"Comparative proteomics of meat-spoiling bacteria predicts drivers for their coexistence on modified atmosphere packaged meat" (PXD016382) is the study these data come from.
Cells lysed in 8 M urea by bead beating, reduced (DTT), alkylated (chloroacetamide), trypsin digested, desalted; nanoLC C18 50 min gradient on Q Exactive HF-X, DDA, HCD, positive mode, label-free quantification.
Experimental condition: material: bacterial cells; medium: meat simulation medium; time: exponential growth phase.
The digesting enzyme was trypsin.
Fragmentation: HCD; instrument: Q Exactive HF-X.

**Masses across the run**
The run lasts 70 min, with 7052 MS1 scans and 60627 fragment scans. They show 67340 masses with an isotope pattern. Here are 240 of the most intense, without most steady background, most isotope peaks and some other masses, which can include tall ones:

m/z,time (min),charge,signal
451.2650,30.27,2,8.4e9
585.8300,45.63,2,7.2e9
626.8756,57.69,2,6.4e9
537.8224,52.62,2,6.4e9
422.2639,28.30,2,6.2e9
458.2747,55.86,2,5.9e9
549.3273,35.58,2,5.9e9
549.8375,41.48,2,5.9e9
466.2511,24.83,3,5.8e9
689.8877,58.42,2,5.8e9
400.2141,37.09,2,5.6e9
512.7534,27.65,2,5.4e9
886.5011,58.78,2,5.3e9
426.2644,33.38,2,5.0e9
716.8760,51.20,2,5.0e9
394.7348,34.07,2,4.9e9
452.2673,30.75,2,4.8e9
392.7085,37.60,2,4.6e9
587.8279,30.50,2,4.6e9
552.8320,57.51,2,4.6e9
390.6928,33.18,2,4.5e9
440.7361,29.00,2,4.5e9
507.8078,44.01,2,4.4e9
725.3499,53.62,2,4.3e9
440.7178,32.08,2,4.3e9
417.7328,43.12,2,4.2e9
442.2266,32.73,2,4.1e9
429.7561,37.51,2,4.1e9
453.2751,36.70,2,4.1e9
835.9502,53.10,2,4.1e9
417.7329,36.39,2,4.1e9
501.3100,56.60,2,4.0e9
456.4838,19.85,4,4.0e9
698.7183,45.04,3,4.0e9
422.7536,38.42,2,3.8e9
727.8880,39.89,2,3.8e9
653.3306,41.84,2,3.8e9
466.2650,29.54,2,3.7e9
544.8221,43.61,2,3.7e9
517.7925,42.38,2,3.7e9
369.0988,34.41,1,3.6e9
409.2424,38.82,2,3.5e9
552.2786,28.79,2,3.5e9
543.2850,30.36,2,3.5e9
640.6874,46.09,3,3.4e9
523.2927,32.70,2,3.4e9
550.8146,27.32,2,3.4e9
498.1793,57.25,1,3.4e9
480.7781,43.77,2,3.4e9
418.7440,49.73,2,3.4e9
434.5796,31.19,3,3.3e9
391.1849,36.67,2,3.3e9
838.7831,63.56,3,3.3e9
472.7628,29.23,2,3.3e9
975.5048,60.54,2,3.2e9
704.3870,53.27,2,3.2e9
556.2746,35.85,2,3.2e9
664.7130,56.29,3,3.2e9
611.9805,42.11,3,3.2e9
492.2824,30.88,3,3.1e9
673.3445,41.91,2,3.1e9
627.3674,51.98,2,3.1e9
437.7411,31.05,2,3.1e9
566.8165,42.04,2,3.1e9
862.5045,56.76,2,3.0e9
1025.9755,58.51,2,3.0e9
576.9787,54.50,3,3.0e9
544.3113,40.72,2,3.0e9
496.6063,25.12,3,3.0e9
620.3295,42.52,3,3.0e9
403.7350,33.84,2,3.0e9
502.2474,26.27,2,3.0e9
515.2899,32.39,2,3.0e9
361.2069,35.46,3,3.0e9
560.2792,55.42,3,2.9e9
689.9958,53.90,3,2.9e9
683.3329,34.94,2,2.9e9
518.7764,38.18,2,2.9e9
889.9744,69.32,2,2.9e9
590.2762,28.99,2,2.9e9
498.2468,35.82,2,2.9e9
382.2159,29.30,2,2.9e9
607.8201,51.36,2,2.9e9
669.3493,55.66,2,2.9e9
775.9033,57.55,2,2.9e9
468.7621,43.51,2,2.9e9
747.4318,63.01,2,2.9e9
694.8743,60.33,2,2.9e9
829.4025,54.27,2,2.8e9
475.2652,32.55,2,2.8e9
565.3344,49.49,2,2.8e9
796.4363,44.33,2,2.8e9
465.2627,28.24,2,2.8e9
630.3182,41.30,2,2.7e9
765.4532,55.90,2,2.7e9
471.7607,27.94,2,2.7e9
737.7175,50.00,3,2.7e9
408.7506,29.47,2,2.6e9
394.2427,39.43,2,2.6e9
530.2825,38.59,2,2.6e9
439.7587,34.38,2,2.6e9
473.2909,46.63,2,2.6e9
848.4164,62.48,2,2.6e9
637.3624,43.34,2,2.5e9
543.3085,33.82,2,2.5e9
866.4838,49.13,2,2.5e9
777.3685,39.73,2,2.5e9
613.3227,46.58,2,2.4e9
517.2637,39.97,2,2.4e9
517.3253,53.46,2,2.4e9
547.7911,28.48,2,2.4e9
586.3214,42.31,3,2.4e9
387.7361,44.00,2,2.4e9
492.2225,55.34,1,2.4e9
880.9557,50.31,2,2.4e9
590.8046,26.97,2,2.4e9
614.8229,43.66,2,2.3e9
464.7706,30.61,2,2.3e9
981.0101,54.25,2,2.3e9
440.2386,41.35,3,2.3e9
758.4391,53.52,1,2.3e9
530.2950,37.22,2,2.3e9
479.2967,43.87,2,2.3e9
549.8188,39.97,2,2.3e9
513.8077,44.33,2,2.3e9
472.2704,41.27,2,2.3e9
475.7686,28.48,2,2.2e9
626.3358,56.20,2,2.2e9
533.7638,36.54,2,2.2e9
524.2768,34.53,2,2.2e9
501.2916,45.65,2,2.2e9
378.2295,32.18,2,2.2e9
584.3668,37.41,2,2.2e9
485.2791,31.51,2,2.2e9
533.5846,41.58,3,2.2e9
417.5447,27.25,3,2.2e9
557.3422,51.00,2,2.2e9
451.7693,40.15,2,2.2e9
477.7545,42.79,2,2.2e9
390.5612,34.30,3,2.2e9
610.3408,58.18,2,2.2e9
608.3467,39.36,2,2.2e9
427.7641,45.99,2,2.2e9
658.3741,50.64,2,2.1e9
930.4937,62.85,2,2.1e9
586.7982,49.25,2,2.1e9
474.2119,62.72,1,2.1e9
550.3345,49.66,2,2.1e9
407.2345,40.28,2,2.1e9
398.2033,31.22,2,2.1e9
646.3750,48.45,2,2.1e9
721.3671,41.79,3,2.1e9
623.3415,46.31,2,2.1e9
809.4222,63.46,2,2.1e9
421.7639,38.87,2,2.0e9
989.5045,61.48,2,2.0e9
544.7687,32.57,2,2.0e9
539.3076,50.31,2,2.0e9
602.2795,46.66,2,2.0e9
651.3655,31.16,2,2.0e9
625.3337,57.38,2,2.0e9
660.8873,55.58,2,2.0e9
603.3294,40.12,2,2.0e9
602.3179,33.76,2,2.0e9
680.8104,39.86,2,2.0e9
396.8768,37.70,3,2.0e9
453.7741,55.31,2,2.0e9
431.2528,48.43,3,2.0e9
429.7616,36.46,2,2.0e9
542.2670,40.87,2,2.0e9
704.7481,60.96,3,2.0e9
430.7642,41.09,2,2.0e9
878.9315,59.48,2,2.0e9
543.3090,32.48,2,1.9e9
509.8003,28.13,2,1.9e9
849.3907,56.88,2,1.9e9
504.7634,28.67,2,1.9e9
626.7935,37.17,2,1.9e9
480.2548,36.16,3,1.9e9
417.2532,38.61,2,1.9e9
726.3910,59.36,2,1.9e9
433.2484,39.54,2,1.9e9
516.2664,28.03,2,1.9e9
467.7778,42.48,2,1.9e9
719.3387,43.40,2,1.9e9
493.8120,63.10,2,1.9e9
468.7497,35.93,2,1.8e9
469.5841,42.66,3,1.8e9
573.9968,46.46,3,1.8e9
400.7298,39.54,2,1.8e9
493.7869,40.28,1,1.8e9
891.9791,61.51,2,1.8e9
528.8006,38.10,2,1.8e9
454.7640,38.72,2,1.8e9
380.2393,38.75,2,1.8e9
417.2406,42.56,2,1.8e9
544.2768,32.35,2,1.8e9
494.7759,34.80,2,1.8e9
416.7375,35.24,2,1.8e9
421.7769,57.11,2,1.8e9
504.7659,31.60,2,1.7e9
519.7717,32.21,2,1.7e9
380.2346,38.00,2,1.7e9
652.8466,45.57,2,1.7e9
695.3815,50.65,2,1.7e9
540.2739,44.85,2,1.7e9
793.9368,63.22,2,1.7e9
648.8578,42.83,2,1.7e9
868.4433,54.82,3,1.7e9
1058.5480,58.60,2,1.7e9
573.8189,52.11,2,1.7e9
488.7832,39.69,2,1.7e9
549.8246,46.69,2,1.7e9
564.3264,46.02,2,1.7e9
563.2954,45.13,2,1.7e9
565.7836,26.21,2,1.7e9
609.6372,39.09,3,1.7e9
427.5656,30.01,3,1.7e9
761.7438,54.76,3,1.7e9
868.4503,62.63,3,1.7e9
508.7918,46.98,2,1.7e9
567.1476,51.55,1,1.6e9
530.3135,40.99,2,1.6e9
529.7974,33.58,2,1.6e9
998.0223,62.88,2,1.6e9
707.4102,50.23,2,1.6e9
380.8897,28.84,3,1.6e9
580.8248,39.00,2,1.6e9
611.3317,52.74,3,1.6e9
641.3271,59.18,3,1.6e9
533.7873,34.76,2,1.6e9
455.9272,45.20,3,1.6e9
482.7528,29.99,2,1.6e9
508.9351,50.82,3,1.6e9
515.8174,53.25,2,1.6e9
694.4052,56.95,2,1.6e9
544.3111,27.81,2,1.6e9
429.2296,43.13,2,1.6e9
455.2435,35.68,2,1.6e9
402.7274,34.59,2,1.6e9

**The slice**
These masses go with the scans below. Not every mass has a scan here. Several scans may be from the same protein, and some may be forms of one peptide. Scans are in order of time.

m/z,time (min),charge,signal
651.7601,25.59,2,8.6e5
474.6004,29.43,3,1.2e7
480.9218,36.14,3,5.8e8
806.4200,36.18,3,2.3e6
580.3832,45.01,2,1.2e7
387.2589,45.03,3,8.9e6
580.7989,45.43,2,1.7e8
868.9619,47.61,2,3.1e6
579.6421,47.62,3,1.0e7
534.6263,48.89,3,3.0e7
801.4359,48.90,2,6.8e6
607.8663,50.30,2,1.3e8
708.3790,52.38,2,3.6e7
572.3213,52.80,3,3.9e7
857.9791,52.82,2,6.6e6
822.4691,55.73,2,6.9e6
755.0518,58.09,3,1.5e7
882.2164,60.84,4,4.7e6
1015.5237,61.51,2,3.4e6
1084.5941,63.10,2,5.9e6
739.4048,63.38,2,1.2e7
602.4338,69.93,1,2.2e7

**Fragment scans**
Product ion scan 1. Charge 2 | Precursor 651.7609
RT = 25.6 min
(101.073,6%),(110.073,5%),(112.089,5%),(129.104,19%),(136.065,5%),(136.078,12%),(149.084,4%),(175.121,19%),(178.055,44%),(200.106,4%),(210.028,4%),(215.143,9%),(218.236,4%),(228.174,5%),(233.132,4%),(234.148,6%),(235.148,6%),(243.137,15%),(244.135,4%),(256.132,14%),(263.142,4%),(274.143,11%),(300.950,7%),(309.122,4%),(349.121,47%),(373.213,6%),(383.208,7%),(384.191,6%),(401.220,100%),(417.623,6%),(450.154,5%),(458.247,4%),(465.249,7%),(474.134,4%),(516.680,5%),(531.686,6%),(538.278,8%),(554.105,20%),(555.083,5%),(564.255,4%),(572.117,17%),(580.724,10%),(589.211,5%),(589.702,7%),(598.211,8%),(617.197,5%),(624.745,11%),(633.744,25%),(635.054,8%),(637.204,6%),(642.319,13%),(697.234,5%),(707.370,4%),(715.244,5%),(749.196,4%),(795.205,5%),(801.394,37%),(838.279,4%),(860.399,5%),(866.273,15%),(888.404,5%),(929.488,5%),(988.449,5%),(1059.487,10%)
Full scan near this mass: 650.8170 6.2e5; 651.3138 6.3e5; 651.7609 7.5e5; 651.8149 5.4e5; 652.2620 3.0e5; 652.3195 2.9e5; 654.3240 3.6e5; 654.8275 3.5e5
Interpretation: not identified

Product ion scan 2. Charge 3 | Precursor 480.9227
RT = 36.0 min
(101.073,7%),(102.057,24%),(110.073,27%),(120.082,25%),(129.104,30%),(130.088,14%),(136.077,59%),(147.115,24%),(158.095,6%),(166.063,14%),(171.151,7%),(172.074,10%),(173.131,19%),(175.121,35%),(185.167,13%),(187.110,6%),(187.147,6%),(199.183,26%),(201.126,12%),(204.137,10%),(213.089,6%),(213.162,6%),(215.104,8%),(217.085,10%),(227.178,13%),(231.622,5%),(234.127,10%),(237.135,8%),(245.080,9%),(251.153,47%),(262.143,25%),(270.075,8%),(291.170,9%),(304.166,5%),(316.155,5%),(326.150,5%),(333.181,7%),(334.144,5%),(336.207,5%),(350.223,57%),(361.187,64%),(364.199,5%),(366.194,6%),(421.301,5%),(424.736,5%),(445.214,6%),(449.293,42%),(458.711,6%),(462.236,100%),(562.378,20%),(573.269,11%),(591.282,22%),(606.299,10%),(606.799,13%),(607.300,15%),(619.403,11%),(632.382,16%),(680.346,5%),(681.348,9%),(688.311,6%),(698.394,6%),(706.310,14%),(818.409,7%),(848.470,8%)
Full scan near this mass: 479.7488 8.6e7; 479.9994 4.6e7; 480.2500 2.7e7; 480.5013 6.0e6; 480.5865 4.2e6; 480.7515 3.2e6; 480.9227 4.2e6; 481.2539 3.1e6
Interpretation: no reliable match

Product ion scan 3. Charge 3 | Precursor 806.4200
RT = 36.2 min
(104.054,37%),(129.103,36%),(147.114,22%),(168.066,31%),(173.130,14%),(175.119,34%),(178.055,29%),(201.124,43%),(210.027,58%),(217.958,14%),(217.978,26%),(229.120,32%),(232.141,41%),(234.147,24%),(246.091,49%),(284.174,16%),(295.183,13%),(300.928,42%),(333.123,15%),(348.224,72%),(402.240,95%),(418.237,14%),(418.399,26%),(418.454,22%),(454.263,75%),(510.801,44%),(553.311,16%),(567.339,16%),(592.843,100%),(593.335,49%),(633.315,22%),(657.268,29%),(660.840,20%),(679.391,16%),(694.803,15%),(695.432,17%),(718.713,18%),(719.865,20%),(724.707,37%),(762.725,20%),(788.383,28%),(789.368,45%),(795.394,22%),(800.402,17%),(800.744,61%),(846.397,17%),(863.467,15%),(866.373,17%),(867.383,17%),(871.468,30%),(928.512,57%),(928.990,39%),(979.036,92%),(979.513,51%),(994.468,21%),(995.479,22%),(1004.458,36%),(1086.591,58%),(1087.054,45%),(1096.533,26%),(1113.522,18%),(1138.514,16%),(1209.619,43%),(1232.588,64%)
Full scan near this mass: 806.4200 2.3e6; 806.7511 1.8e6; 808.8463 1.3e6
Interpretation: MNSQTNQQQSHLLPDGRPIPR (firm, 99%)
Source protein: Integral membrane protein (KII88_09435, A0AB35G1H3)
Fragment ions: {"imm M": 104.054, "y1": 175.119, "b2": 246.091, "b3": 333.123, "y6²⁺": 348.224, "y8²⁺": 454.263, "y9²⁺": 510.801, "y10²⁺": 567.339, "y12²⁺": 679.391, "y6": 695.432, "y20³⁺": 762.725, "precursor-H2O³⁺": 800.402, "precursor-NH3³⁺": 800.744, "y15²⁺": 871.468, "y16²⁺": 928.512, "y17²⁺": 979.036, "b20-NH3²⁺": 1113.522}

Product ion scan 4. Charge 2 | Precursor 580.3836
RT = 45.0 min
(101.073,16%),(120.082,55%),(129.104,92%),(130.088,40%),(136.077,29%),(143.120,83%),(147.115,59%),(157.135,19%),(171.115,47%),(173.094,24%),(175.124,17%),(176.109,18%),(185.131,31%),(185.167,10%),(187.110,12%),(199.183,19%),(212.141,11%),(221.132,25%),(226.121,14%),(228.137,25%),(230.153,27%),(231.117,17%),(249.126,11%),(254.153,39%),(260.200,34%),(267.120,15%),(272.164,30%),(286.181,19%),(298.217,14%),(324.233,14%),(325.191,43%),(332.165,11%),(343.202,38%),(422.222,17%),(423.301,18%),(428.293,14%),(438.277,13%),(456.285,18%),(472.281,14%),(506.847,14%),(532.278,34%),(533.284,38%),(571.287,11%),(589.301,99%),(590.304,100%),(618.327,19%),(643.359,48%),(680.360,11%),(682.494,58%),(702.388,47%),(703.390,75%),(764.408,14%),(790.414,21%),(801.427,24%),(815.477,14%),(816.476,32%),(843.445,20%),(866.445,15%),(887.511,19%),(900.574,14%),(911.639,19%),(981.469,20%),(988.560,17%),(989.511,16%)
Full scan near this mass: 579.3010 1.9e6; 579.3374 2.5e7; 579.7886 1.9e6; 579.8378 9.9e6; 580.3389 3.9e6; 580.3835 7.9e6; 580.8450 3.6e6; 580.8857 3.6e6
Interpretation: FTTKPIIVLK (firm, 99%)
Source protein: ADP-dependent (S)-NAD(P)H-hydrate dehydratase (nnrD, A0AB35G0Z7)
Fragment ions: {"imm F": 120.082, "y1-H2O": 129.104, "y1-NH3": 130.088, "y1": 147.115, "a2": 221.132, "b2-H2O": 231.117, "b2": 249.126, "y2": 260.200, "b3-H2O": 332.165, "y9²⁺": 506.847, "y6": 682.494, "b8": 900.574, "y8": 911.639}
Another precursor seems to contribute: GITALIGPSGSGK [z=2] - b2 171.115, b3 272.164, b4 343.202, b5 456.285, y6 532.278, y7 589.301, y8 702.388, y9 815.477

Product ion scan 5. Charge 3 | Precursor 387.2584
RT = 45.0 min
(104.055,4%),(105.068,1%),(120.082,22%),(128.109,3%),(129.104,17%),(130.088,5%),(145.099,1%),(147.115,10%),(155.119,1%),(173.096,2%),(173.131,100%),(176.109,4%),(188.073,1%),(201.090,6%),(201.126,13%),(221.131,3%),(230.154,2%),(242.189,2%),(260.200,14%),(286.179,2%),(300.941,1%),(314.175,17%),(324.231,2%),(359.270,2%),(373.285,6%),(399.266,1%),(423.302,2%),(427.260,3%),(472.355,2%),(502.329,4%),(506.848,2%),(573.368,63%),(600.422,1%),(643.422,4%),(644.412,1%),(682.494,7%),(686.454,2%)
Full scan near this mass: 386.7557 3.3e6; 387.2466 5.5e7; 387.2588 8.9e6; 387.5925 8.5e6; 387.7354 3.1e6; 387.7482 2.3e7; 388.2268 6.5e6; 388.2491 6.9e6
The same neutral mass as scan 4, in a different charge state and at about the same time. The peaks in common include that scan's y1, y2, y6 and y9²⁺.
Interpretation: FTTKPIIVLK (firm, 99%)
Source protein: ADP-dependent (S)-NAD(P)H-hydrate dehydratase (nnrD, A0AB35G0Z7)
Fragment ions: {"imm F": 120.082, "y1-H2O": 129.104, "y1-NH3": 130.088, "y1": 147.115, "a2": 221.131, "y2-H2O": 242.189, "y2": 260.200, "y3": 359.270, "y4": 472.355, "y9²⁺": 506.848, "y6": 682.494}

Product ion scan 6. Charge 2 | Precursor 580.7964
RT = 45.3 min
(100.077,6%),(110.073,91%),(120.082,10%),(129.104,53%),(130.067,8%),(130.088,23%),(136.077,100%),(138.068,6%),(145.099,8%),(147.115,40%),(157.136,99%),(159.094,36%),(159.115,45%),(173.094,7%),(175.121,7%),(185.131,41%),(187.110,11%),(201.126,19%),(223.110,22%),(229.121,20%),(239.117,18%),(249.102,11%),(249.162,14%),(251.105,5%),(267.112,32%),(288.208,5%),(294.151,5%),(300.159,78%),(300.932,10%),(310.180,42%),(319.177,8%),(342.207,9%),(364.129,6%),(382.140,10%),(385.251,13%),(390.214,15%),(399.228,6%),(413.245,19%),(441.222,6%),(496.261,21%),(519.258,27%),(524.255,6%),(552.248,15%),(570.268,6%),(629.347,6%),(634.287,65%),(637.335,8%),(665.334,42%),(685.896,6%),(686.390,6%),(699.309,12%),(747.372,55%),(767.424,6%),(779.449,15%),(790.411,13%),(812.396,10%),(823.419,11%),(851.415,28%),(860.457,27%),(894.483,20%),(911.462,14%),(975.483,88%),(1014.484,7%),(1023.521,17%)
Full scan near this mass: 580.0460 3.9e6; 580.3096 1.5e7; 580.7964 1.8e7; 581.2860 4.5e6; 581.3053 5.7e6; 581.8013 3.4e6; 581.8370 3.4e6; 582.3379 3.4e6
Interpretation: HEN[+0.9840]GLLWYK (firm, 99%)
Source protein: MucBP domain-containing protein (KII88_06875, A0AB35G0F6)
Fragment ions: {"imm H": 110.073, "y1-H2O": 129.104, "y1-NH3": 130.088, "imm Y": 136.077, "y1": 147.115, "imm W": 159.094, "a2": 239.117, "b2-H2O": 249.102, "b2": 267.112, "y2": 310.180, "b3-H2O": 364.129, "b3": 382.140, "internal N[+0.9840]GLL": 399.228, "y3": 496.261, "a5": 524.255, "b5": 552.248, "a6": 637.335, "b6": 665.334, "y6": 779.449, "a7": 823.419, "b7": 851.415, "y7": 894.483, "b8": 1014.484, "y8": 1023.521}

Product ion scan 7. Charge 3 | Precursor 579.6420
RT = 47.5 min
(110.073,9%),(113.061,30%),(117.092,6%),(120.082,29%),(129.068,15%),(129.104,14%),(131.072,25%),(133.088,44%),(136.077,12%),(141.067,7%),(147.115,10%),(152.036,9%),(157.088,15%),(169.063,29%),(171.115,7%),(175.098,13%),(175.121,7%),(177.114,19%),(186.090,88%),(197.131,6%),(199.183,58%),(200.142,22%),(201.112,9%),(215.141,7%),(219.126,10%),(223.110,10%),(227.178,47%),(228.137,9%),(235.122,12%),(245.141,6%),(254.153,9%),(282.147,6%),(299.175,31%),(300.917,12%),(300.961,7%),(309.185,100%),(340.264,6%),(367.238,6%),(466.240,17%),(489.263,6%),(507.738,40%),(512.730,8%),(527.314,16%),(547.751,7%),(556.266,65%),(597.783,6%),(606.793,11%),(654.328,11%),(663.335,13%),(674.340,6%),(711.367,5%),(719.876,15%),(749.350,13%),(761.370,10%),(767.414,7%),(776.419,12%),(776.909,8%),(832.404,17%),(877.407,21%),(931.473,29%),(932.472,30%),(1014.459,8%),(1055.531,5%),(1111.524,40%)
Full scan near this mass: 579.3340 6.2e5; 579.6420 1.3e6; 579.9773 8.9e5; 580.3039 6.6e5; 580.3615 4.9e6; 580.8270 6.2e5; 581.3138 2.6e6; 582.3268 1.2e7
Interpretation: GQLILTPHQMEWQR (firm, 99%)
Source protein: ADP-dependent (S)-NAD(P)H-hydrate dehydratase (nnrD, A0AB35G0Z7)
Fragment ions: {"imm H": 110.073, "b2-NH3": 169.063, "y1": 175.121, "b2": 186.090, "b3-NH3": 282.147, "b3": 299.175, "internal LIL": 340.264, "y3": 489.263, "y7²⁺": 507.738, "y8-NH3²⁺": 547.751, "y8²⁺": 556.266, "y9-H2O²⁺": 597.783, "y9²⁺": 606.793, "y10-H2O²⁺": 654.328, "y10²⁺": 663.335, "y11-NH3²⁺": 711.367, "y11²⁺": 719.876, "y5": 749.350, "y12-H2O²⁺": 767.414, "y12²⁺": 776.419, "y6": 877.407, "y8": 1111.524}

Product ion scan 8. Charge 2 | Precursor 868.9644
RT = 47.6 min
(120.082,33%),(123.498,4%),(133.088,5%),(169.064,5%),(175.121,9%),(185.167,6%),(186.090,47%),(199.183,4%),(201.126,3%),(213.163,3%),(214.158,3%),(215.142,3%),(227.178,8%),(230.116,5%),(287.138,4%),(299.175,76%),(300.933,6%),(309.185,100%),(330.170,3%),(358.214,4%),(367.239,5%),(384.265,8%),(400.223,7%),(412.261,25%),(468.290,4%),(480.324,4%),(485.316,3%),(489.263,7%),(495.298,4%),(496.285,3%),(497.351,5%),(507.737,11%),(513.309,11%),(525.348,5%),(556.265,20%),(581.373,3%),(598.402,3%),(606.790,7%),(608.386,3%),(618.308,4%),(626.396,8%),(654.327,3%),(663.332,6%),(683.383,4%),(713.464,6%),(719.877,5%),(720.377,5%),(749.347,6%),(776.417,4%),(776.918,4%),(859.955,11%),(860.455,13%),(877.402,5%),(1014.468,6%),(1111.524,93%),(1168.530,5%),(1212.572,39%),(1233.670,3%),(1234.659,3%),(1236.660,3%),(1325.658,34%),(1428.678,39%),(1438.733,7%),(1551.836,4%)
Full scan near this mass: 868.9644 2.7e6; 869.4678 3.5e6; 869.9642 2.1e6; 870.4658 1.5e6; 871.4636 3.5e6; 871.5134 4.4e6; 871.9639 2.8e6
The same neutral mass as scan 7, in a different charge state and at about the same time. The peaks in common include that scan's y6, y7²⁺, y8, y8²⁺, y9²⁺, y10²⁺, y11²⁺ and y12²⁺.
Interpretation: GQLILTPHQMEWQR (firm, 99%)
Source protein: ADP-dependent (S)-NAD(P)H-hydrate dehydratase (nnrD, A0AB35G0Z7)
Fragment ions: {"b2-NH3": 169.064, "y1": 175.121, "b2": 186.090, "internal LI-CO": 199.183, "internal LT": 215.142, "internal LI": 227.178, "b3": 299.175, "a4": 384.265, "b4": 412.261, "y3": 489.263, "a5": 497.351, "y7²⁺": 507.737, "b5": 525.348, "y8²⁺": 556.265, "a6": 598.402, "y9²⁺": 606.790, "b6-H2O": 608.386, "y4": 618.308, "b6": 626.396, "y10-H2O²⁺": 654.327, "y10²⁺": 663.332, "y11²⁺": 719.877, "y11²⁺ 13C": 720.377, "y5": 749.347, "y12²⁺": 776.417, "y12²⁺ 13C": 776.918, "precursor-H2O²⁺": 859.955, "precursor-H2O²⁺ 13C": 860.455, "y6": 877.402, "y7": 1014.468, "y8": 1111.524, "y9": 1212.572, "y10": 1325.658, "y11": 1438.733, "y12": 1551.836}

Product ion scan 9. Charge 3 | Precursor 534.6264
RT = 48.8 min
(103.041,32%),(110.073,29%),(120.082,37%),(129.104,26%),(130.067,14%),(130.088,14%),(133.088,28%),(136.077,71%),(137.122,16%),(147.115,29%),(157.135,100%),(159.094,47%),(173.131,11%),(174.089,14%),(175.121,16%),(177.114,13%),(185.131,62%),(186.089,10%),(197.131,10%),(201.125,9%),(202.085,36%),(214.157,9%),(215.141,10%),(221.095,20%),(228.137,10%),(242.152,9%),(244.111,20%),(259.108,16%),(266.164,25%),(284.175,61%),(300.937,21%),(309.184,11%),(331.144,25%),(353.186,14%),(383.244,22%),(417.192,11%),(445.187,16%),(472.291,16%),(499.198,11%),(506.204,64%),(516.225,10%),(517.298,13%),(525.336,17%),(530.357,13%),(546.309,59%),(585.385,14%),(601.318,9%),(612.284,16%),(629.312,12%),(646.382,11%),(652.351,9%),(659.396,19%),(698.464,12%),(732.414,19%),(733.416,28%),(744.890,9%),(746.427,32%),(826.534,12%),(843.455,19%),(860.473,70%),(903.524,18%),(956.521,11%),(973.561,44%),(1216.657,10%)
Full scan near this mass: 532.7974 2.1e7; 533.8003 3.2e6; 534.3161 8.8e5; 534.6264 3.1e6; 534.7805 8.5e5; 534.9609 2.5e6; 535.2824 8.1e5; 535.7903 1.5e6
Interpretation: LANSGWINSIYVHK (firm, 99%)
Source protein: MucBP domain-containing protein (KII88_06875, A0AB35G0F6)
Fragment ions: {"imm H": 110.073, "y1-H2O": 129.104, "y1-NH3": 130.088, "imm Y": 136.077, "y1": 147.115, "a2": 157.135, "imm W": 159.094, "internal SI-CO": 173.131, "internal NS-CO": 174.089, "b2": 185.131, "internal AN": 186.089, "internal SI": 201.125, "internal NS": 202.085, "internal IN": 228.137, "internal GW": 244.111, "internal NSG": 259.108, "y2-H2O": 266.164, "y2": 284.175, "internal SGW": 331.144, "y3": 383.244, "internal NSGW": 445.187, "y4": 546.309, "a6": 601.318, "b6-NH3": 612.284, "b6": 629.312, "y11²⁺": 652.351, "y5": 659.396, "y13²⁺": 744.890, "y6": 746.427, "y7": 860.473, "y8": 973.561, "y10": 1216.657}

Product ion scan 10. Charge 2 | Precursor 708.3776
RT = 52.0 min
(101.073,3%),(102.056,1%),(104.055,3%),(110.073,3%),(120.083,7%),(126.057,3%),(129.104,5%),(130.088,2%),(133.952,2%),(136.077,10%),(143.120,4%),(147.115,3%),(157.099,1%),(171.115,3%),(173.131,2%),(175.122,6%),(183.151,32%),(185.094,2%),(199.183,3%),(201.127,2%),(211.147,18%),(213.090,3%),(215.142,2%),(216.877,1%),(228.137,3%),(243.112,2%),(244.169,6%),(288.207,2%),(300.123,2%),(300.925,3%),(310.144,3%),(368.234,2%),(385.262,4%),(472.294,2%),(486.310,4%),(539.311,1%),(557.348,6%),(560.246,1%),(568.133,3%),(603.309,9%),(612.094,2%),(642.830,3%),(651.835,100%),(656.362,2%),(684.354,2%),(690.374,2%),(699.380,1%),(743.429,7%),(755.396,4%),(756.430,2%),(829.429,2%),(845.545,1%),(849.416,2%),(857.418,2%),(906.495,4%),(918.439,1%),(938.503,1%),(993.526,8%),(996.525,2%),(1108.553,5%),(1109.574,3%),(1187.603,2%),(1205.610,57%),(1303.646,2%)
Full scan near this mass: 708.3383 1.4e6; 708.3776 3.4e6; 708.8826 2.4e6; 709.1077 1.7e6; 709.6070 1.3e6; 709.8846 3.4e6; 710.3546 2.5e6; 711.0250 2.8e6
Interpretation: LPPDSYWATPLR (firm, 99%)
Source protein: MucBP domain-containing protein (KII88_06875, A0AB35G0F6)
Fragment ions: {"imm Y": 136.077, "y1": 175.122, "a2": 183.151, "internal PD-CO": 185.094, "b2": 211.147, "internal PD": 213.090, "y2": 288.207, "internal PDS": 300.123, "internal PPD": 310.144, "y3-NH3": 368.234, "y3": 385.262, "y4": 486.310, "y5": 557.348, "internal PPDSY": 560.246, "y10²⁺": 603.309, "y11-H2O²⁺": 642.830, "y11²⁺": 651.835, "precursor-H2O²⁺": 699.380, "y6": 743.429, "y7": 906.495, "y8": 993.526, "y9": 1108.553, "y10-H2O": 1187.603, "y10": 1205.610}

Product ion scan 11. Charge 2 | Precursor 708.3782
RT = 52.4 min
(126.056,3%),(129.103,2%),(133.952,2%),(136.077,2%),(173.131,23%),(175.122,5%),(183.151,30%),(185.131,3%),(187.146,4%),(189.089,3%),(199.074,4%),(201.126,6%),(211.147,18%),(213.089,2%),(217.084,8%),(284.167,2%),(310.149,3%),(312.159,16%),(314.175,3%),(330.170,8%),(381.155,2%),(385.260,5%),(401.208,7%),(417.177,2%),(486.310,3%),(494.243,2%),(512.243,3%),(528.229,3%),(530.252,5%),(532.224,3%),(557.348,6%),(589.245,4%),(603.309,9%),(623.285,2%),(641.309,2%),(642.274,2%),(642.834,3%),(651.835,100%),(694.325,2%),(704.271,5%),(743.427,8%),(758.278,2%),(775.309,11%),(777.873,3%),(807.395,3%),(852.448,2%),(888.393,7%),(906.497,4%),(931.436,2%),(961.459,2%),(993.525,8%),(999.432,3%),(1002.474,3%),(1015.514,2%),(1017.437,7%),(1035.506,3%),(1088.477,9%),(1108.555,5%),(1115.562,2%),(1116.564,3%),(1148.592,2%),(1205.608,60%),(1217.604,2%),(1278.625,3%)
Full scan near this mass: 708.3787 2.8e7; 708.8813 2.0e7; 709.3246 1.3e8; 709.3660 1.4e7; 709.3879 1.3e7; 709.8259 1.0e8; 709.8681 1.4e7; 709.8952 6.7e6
The same precursor as scan 10 and at about the same time. Shared peaks include that scan's y5, y6, y7, y8, y9, y10, y10²⁺ and y11²⁺.
Interpretation: LPPDSYWATPLR (firm, 99%)
Source protein: MucBP domain-containing protein (KII88_06875, A0AB35G0F6)
Fragment ions: {"imm Y": 136.077, "y1": 175.122, "a2": 183.151, "b2": 211.147, "internal PD": 213.089, "y3": 385.260, "y4": 486.310, "y5": 557.348, "y10²⁺": 603.309, "y11-H2O²⁺": 642.834, "y11²⁺": 651.835, "y6": 743.427, "y7": 906.497, "y8": 993.525, "y9": 1108.555, "y10": 1205.608}
Another precursor seems to contribute: SLGGGGMANVYLAHDEFLDR [z=3] - b2 201.126, y7 931.436, y8 1002.474, y9 1115.562, y10 1278.625

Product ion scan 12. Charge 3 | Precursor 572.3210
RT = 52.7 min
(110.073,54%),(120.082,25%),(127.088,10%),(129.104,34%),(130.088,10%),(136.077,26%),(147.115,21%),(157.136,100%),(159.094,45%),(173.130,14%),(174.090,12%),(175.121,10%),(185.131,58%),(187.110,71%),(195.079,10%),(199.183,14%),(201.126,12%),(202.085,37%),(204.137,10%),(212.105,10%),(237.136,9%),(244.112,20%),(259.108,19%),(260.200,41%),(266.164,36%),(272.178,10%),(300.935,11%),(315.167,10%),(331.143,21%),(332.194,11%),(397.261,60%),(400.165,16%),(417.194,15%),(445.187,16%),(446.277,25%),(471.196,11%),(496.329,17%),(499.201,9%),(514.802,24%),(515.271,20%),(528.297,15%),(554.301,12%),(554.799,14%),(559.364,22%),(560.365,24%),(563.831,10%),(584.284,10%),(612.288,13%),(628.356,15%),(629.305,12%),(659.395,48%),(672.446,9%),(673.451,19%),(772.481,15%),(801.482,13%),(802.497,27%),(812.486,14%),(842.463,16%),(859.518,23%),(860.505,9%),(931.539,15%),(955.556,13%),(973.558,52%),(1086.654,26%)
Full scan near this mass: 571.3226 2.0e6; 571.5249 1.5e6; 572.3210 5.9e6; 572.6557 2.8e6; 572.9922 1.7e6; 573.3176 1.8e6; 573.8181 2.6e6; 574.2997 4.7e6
Against scan 9, this peptide measures about 113.08 Da heavier. Shared peaks include that scan's b2 and b6. Moved by the same mass: that scan's y1 to 260.200 (y2 here), y2 to 397.261 (y3 here), y3 to 496.329 (y4 here), y4 to 659.395 (y5 here), y5 to 772.481 (y6 here).
Interpretation: LANSGWINSIYVHKI (firm, 99%)
Source protein: MucBP domain-containing protein (KII88_06875, A0AB35G0F6)
Fragment ions: {"imm H": 110.073, "imm Y": 136.077, "a2": 157.136, "imm W": 159.094, "internal SI-CO": 173.130, "internal NS-CO": 174.090, "b2": 185.131, "internal SI": 201.126, "internal NS": 202.085, "internal VH": 237.136, "internal GW": 244.112, "internal NSG": 259.108, "y2": 260.200, "internal HK": 266.164, "internal INS": 315.167, "internal SGW": 331.143, "y3": 397.261, "internal NSGW": 445.187, "y4": 496.329, "internal YVHK": 528.297, "b6-NH3": 612.288, "y10-NH3²⁺": 628.356, "b6": 629.305, "y5": 659.395, "y6": 772.481, "y7": 859.518, "y8": 973.558}

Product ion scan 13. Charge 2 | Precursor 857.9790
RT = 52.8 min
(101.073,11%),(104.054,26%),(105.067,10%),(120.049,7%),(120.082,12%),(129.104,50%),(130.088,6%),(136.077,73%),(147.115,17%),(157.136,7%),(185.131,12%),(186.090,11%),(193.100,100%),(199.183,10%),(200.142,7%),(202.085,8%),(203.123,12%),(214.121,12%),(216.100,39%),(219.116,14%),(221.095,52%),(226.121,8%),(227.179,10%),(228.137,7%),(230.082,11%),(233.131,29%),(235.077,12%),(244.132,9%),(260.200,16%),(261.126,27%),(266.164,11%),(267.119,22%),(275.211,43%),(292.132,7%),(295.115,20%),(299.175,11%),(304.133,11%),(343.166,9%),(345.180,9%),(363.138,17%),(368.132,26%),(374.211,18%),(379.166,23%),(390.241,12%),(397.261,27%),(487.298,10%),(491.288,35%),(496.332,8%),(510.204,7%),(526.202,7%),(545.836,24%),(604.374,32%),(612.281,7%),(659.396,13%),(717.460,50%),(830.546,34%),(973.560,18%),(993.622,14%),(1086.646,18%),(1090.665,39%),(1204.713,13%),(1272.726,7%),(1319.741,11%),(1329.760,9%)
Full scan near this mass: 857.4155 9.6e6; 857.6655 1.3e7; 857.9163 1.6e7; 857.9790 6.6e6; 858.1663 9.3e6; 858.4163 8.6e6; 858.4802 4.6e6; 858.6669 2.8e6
Same neutral mass as scan 12, at another charge and at about the same time. Recurring here: that scan's b2, y2, y3, y4, y5 and y8.
Interpretation: LANSGWINSIYVHKI (firm, 99%)
Source protein: MucBP domain-containing protein (KII88_06875, A0AB35G0F6)
Fragment ions: {"imm Y": 136.077, "a2": 157.136, "b2": 185.131, "y2": 260.200, "b3": 299.175, "y3": 397.261, "y4": 496.332, "b6-NH3": 612.281, "y5": 659.396, "y8": 973.560, "y9": 1086.646, "y10": 1272.726, "y11": 1329.760}
Another precursor seems to contribute: GYMSQYM[+15.9949]VTDNDKMEANLDNPYILITDKK [z=4] - y1 147.115, b2 221.095, y2 275.211, y3 390.241, y4 491.288, y5 604.374, y6 717.460, y7 830.546, y9 1090.665, y10 1204.713, y11 1319.741

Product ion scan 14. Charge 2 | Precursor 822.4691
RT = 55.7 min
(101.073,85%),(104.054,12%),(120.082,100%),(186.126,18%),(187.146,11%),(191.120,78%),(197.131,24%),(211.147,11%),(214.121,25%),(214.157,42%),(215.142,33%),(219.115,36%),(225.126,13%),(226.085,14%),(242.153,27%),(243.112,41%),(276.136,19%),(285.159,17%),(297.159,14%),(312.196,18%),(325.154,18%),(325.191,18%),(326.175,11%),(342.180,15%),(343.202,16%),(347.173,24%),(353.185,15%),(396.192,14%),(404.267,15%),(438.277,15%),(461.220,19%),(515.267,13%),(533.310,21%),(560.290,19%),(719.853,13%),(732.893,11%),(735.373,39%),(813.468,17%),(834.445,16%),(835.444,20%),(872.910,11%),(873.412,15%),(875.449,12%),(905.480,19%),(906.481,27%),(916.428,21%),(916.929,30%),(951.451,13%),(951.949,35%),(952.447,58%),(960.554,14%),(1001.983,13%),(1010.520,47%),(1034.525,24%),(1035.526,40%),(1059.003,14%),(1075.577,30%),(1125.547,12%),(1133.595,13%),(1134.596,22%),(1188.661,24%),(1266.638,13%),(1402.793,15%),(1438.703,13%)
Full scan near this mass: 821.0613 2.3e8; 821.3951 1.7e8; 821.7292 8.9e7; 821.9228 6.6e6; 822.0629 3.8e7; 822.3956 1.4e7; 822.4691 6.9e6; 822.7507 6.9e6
Interpretation: QITIIDGSALTLAAEK (good, 90%)
Source protein: ADP-dependent (S)-NAD(P)H-hydrate dehydratase (nnrD, A0AB35G0Z7)
Fragment ions: {"a1": 101.073, "a2": 214.157, "b2-NH3": 225.126, "b2": 242.153, "b3-H2O": 325.191, "b3-NH3": 326.175, "b3": 343.202, "b4-H2O": 438.277, "precursor-H2O²⁺": 813.468, "y10": 960.554, "y11": 1075.577, "y12": 1188.661, "y14": 1402.793}

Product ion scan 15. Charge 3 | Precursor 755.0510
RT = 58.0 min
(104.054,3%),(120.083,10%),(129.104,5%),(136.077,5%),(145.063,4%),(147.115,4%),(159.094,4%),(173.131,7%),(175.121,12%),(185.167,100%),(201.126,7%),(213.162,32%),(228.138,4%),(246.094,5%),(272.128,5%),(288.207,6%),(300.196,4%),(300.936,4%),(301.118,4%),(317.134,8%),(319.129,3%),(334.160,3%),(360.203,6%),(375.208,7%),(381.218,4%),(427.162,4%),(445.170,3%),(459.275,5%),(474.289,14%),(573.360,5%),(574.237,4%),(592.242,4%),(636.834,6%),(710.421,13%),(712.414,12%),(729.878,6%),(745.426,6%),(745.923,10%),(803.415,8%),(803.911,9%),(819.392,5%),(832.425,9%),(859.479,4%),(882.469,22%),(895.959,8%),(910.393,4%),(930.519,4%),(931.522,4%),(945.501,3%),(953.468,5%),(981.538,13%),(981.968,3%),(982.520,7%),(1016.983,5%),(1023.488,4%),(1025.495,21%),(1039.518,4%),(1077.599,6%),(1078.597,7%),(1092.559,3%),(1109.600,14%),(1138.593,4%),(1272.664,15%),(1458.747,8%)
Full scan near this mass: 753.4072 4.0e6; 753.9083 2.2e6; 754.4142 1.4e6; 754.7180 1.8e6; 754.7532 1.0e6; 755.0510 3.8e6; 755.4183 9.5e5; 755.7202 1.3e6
Interpretation: VISGN[+0.9840]GQFWYQVGDHVWIR isolated at M+1 (good, 90%)
Source protein: MucBP domain-containing protein (KII88_06875, A0AB35G0F6)
Fragment ions: {"imm F": 120.083, "imm Y": 136.077, "internal SG": 145.063, "imm W": 159.094, "internal IS-CO": 173.131, "y1": 175.121, "a2": 185.167, "internal IS": 201.126, "b2": 213.162, "internal QV": 228.138, "internal VGD": 272.128, "y2": 288.207, "b3": 300.196, "internal N[+0.9840]GQ": 301.118, "internal FW": 334.160, "y3": 474.289, "y4": 573.360, "y10²⁺": 636.834, "y5": 710.421, "y11²⁺": 729.878, "y12²⁺": 803.415, "y12²⁺ 13C": 803.911, "y7": 882.469, "y14²⁺": 895.959, "y15²⁺": 953.468, "y8": 981.538, "y17-NH3²⁺": 1016.983, "y17²⁺": 1025.495, "y9": 1109.600, "y10": 1272.664, "y11": 1458.747}

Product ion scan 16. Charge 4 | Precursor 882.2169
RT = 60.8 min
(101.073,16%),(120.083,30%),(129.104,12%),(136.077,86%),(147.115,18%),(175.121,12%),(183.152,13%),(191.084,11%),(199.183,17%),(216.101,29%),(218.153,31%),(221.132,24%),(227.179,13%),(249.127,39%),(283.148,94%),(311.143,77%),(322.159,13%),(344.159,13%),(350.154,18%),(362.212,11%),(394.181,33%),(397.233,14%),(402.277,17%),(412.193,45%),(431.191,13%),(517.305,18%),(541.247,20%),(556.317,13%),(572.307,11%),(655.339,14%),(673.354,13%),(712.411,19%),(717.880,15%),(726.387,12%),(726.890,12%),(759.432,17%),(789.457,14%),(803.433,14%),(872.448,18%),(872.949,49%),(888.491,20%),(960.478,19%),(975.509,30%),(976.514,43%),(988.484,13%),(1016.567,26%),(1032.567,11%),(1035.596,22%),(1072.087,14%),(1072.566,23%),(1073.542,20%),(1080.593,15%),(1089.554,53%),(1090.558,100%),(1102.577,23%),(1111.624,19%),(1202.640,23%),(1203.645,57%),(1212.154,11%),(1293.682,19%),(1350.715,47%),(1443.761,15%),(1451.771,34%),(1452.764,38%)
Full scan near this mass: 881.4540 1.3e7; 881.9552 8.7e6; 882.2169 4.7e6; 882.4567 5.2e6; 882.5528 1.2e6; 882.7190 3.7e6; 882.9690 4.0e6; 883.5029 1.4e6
Interpretation: TNQSPIWIYYENIATHEQLLPPERLDGLSK (tentative, 60%)
Source protein: MucBP domain-containing protein (KII88_06875, A0AB35G0F6), if the peptide is right
Fragment ions: {"imm Q": 101.073, "y1-H2O": 129.104, "imm Y": 136.077, "y1": 147.115, "b2": 216.101, "b3": 344.159, "b4": 431.191, "y10²⁺": 556.317, "y26³⁺": 1032.567, "y10": 1111.624, "y21-NH3²⁺": 1203.645, "y21²⁺": 1212.154, "y22²⁺": 1293.682}
Another precursor seems to contribute: YFTFLNSEEIDALAK [z=2] - y2 218.153, b2 311.143, y4 402.277, b3 412.193, y5 517.305, y7 759.432, y9 975.509, y10 1089.554, y11 1202.640

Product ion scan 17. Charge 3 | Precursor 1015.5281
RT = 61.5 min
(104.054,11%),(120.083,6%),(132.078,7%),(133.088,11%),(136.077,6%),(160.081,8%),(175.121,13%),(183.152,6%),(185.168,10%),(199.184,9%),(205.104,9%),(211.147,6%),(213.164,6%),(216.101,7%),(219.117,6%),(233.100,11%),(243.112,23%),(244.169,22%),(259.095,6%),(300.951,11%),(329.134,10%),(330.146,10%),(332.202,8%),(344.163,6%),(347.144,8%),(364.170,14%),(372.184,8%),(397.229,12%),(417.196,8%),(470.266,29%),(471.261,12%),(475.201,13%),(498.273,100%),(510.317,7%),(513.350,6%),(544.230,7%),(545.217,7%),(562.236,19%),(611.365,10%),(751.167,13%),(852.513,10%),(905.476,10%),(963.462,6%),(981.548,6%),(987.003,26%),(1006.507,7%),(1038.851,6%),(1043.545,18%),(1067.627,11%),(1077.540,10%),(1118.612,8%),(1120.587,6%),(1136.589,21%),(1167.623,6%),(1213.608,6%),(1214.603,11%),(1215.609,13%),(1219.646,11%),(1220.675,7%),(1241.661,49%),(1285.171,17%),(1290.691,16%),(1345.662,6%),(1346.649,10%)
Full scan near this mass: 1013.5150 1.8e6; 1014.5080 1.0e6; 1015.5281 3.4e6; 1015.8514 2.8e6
Interpretation: MTNQSPIWIYYENIATHEQLLPPER isolated at M+1 (good, 90%)
Source protein: MucBP domain-containing protein (KII88_06875, A0AB35G0F6)
Fragment ions: {"imm M": 104.054, "imm Y": 136.077, "y1": 175.121, "internal PI-CO": 183.152, "a2": 205.104, "internal PI": 211.147, "internal TN": 216.101, "b2": 233.100, "internal NQ": 243.112, "b3-H2O": 329.134, "internal NQS": 330.146, "internal TNQ": 344.163, "b3": 347.144, "internal PIW": 397.229, "b4": 475.201, "y4": 498.273, "internal PIWI": 510.317, "b5-H2O": 544.230, "b5-NH3": 545.217, "b5": 562.236, "y5": 611.365, "y7": 852.513, "y15²⁺": 905.476, "y8": 981.548, "y16²⁺": 987.003, "y17²⁺": 1043.545, "y9": 1118.612, "y18²⁺": 1136.589, "y10": 1219.646, "y20²⁺": 1241.661, "y21²⁺": 1285.171, "y11": 1290.691}

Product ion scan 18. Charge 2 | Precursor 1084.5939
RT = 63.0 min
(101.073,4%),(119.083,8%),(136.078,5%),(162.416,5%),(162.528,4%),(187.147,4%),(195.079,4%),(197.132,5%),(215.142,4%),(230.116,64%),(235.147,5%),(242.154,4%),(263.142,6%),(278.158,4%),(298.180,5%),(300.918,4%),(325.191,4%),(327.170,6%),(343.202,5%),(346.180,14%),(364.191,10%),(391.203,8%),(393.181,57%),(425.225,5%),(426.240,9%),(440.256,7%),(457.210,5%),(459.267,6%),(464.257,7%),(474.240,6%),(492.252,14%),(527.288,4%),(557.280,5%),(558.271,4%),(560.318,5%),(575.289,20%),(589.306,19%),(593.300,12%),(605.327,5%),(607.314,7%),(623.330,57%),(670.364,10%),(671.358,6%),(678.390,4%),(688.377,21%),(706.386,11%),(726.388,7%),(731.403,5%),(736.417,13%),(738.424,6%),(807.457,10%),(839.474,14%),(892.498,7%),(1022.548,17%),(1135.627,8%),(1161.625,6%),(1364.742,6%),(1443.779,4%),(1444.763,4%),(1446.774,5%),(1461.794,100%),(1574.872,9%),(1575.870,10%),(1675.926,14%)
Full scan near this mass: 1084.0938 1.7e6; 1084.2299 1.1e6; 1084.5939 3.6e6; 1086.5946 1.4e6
Interpretation: TQYVTLPTQISQALPTFMK isolated at M+1 (firm, 99%)
Source protein: ADP-dependent (S)-NAD(P)H-hydrate dehydratase (nnrD, A0AB35G0Z7)
Fragment ions: {"imm Q": 101.073, "imm Y": 136.078, "internal TL-CO": 187.147, "internal TL-H2O": 197.132, "internal TL": 215.142, "b2": 230.116, "internal YV-CO": 235.147, "internal QI": 242.154, "internal YV": 263.142, "y2": 278.158, "internal TQI-H2O": 325.191, "internal PTQ": 327.170, "internal TQI": 343.202, "internal PTF": 346.180, "internal YVT": 364.191, "internal QYV": 391.203, "b3": 393.181, "y3": 425.225, "internal LPTQ": 440.256, "internal LPTF": 459.267, "a4": 464.257, "b4-H2O": 474.240, "b4": 492.252, "internal PTQIS": 527.288, "b5-H2O": 575.289, "b5": 593.300, "y5": 623.330, "a6": 678.390, "b6-H2O": 688.377, "b6": 706.386, "y13²⁺": 731.403, "y6": 736.417, "y7": 807.457, "y9": 1022.548, "y10": 1135.627, "y12": 1364.742, "y13-H2O": 1443.779, "y13-NH3": 1444.763, "y13": 1461.794, "y14": 1574.872, "y14 13C": 1575.870, "y15": 1675.926}

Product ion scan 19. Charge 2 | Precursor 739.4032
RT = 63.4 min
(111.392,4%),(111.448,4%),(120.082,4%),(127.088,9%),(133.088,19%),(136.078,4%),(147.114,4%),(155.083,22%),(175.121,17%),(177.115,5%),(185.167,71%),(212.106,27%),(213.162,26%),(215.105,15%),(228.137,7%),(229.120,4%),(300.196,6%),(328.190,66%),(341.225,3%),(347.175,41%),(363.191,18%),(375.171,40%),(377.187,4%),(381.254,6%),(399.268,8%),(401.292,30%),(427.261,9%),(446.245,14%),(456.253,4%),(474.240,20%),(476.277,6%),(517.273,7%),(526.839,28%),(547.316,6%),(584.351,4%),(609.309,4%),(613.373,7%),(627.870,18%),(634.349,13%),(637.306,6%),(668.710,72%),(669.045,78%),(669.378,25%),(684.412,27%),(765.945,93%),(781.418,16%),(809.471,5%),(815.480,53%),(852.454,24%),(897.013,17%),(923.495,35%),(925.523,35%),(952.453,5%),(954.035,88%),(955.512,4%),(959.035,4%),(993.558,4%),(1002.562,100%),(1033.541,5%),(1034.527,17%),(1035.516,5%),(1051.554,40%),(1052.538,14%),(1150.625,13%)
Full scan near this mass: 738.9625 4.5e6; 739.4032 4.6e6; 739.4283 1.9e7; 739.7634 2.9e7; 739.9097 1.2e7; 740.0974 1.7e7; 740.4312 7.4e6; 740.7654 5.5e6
Interpretation: VDLVQAAFSAISEK (good, 90%)
Source protein: ADP-dependent (S)-NAD(P)H-hydrate dehydratase (nnrD, A0AB35G0Z7)
Fragment ions: {"imm F": 120.082, "y1": 147.114, "b2": 215.105, "a3": 300.196, "b3": 328.190, "internal LVQ": 341.225, "y3": 363.191, "internal AAFS": 377.187, "b4": 427.261, "internal DLVQ": 456.253, "y4": 476.277, "y10-H2O²⁺": 517.273, "y5": 547.316, "y6": 634.349, "y7": 781.418, "y8": 852.454, "y9": 923.495, "y10-H2O": 1033.541, "y10-NH3": 1034.527, "y10": 1051.554, "y11": 1150.625}

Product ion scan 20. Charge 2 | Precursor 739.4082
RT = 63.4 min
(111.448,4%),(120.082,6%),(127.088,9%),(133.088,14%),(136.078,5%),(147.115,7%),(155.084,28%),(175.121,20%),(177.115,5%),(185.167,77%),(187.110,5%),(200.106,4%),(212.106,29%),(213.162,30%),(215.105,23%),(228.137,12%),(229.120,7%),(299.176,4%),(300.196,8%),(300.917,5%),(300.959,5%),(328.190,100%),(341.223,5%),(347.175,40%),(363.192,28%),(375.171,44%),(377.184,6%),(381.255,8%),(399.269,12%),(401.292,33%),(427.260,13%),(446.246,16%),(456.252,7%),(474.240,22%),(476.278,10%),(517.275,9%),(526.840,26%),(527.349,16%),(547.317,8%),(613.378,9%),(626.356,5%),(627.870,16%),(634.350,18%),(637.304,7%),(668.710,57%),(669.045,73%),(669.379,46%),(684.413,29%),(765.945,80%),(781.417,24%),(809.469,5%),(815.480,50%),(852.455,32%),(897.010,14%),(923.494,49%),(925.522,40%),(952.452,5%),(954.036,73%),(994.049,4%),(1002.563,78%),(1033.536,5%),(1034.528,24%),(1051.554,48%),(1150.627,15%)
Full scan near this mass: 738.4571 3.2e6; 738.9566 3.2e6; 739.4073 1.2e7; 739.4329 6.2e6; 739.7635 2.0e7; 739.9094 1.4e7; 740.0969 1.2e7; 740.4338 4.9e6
Same precursor as scan 19 and at about the same time. The peaks in common include that scan's y4, y5, y6, y7, y8, y9, y10 and y11.
Interpretation: VDLVQAAFSAISEK (firm, 99%)
Source protein: ADP-dependent (S)-NAD(P)H-hydrate dehydratase (nnrD, A0AB35G0Z7)
Fragment ions: {"imm F": 120.082, "y1": 147.115, "a2": 187.110, "b2": 215.105, "internal VQA": 299.176, "a3": 300.196, "b3": 328.190, "internal LVQ": 341.223, "y3": 363.192, "internal AAFS": 377.184, "b4": 427.260, "internal DLVQ": 456.252, "y4": 476.278, "y10-H2O²⁺": 517.275, "y5": 547.317, "b6": 626.356, "y6": 634.350, "y7": 781.417, "y8": 852.455, "y9": 923.494, "y10-H2O": 1033.536, "y10-NH3": 1034.528, "y10": 1051.554, "y11": 1150.627}

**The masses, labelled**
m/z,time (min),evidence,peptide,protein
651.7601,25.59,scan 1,no label,-
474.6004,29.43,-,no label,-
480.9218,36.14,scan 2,no label,-
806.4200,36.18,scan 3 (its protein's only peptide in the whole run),MNSQTNQQQSHLLPDGRPIPR,Integral membrane protein (A0AB35G1H3) (rests on one peptide)
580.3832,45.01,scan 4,FTTKPIIVLK,nnrD
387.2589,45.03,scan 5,FTTKPIIVLK,nnrD
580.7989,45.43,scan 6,HEN[+0.9840]GLLWYK,MucBP domain-containing protein (A0AB35G0F6)
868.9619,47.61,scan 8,GQLILTPHQMEWQR,nnrD
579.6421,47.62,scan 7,GQLILTPHQMEWQR,nnrD
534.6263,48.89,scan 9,LANSGWINSIYVHK,MucBP domain-containing protein (A0AB35G0F6)
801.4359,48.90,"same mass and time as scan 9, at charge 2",LANSGWINSIYVHK,MucBP domain-containing protein (A0AB35G0F6)
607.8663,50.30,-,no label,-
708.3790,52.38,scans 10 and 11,LPPDSYWATPLR,MucBP domain-containing protein (A0AB35G0F6)
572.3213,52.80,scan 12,LANSGWINSIYVHKI,MucBP domain-containing protein (A0AB35G0F6)
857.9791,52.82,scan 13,LANSGWINSIYVHKI,MucBP domain-containing protein (A0AB35G0F6)
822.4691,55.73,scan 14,QITIIDGSALTLAAEK,nnrD
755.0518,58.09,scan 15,VISGN[+0.9840]GQFWYQVGDHVWIR isolated at M+1,MucBP domain-containing protein (A0AB35G0F6)
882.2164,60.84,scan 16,TNQSPIWIYYENIATHEQLLPPERLDGLSK (uncertain),"MucBP domain-containing protein (A0AB35G0F6), if the peptide is right"
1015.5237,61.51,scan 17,MTNQSPIWIYYENIATHEQLLPPER isolated at M+1,MucBP domain-containing protein (A0AB35G0F6)
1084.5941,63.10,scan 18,TQYVTLPTQISQALPTFMK isolated at M+1,nnrD
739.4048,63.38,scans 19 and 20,VDLVQAAFSAISEK,nnrD
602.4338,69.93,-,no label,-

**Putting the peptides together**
- Scans 4, 5, 7, 8, 14, 18, 19 and 20: 5 peptides of ADP-dependent (S)-NAD(P)H-hydrate dehydratase (nnrD, A0AB35G0Z7). These scans cover residues 104-133, 140-153, 175-184 and 252-270 of its 274 residues.
- Scans 6, 9, 10, 11, 12, 13, 15 and 17: 6 peptides of MucBP domain-containing protein (KII88_06875, A0AB35G0F6). These scans cover residues 1-25, 105-135 and 206-229 of its 229 residues. Scan 16 may belong here too.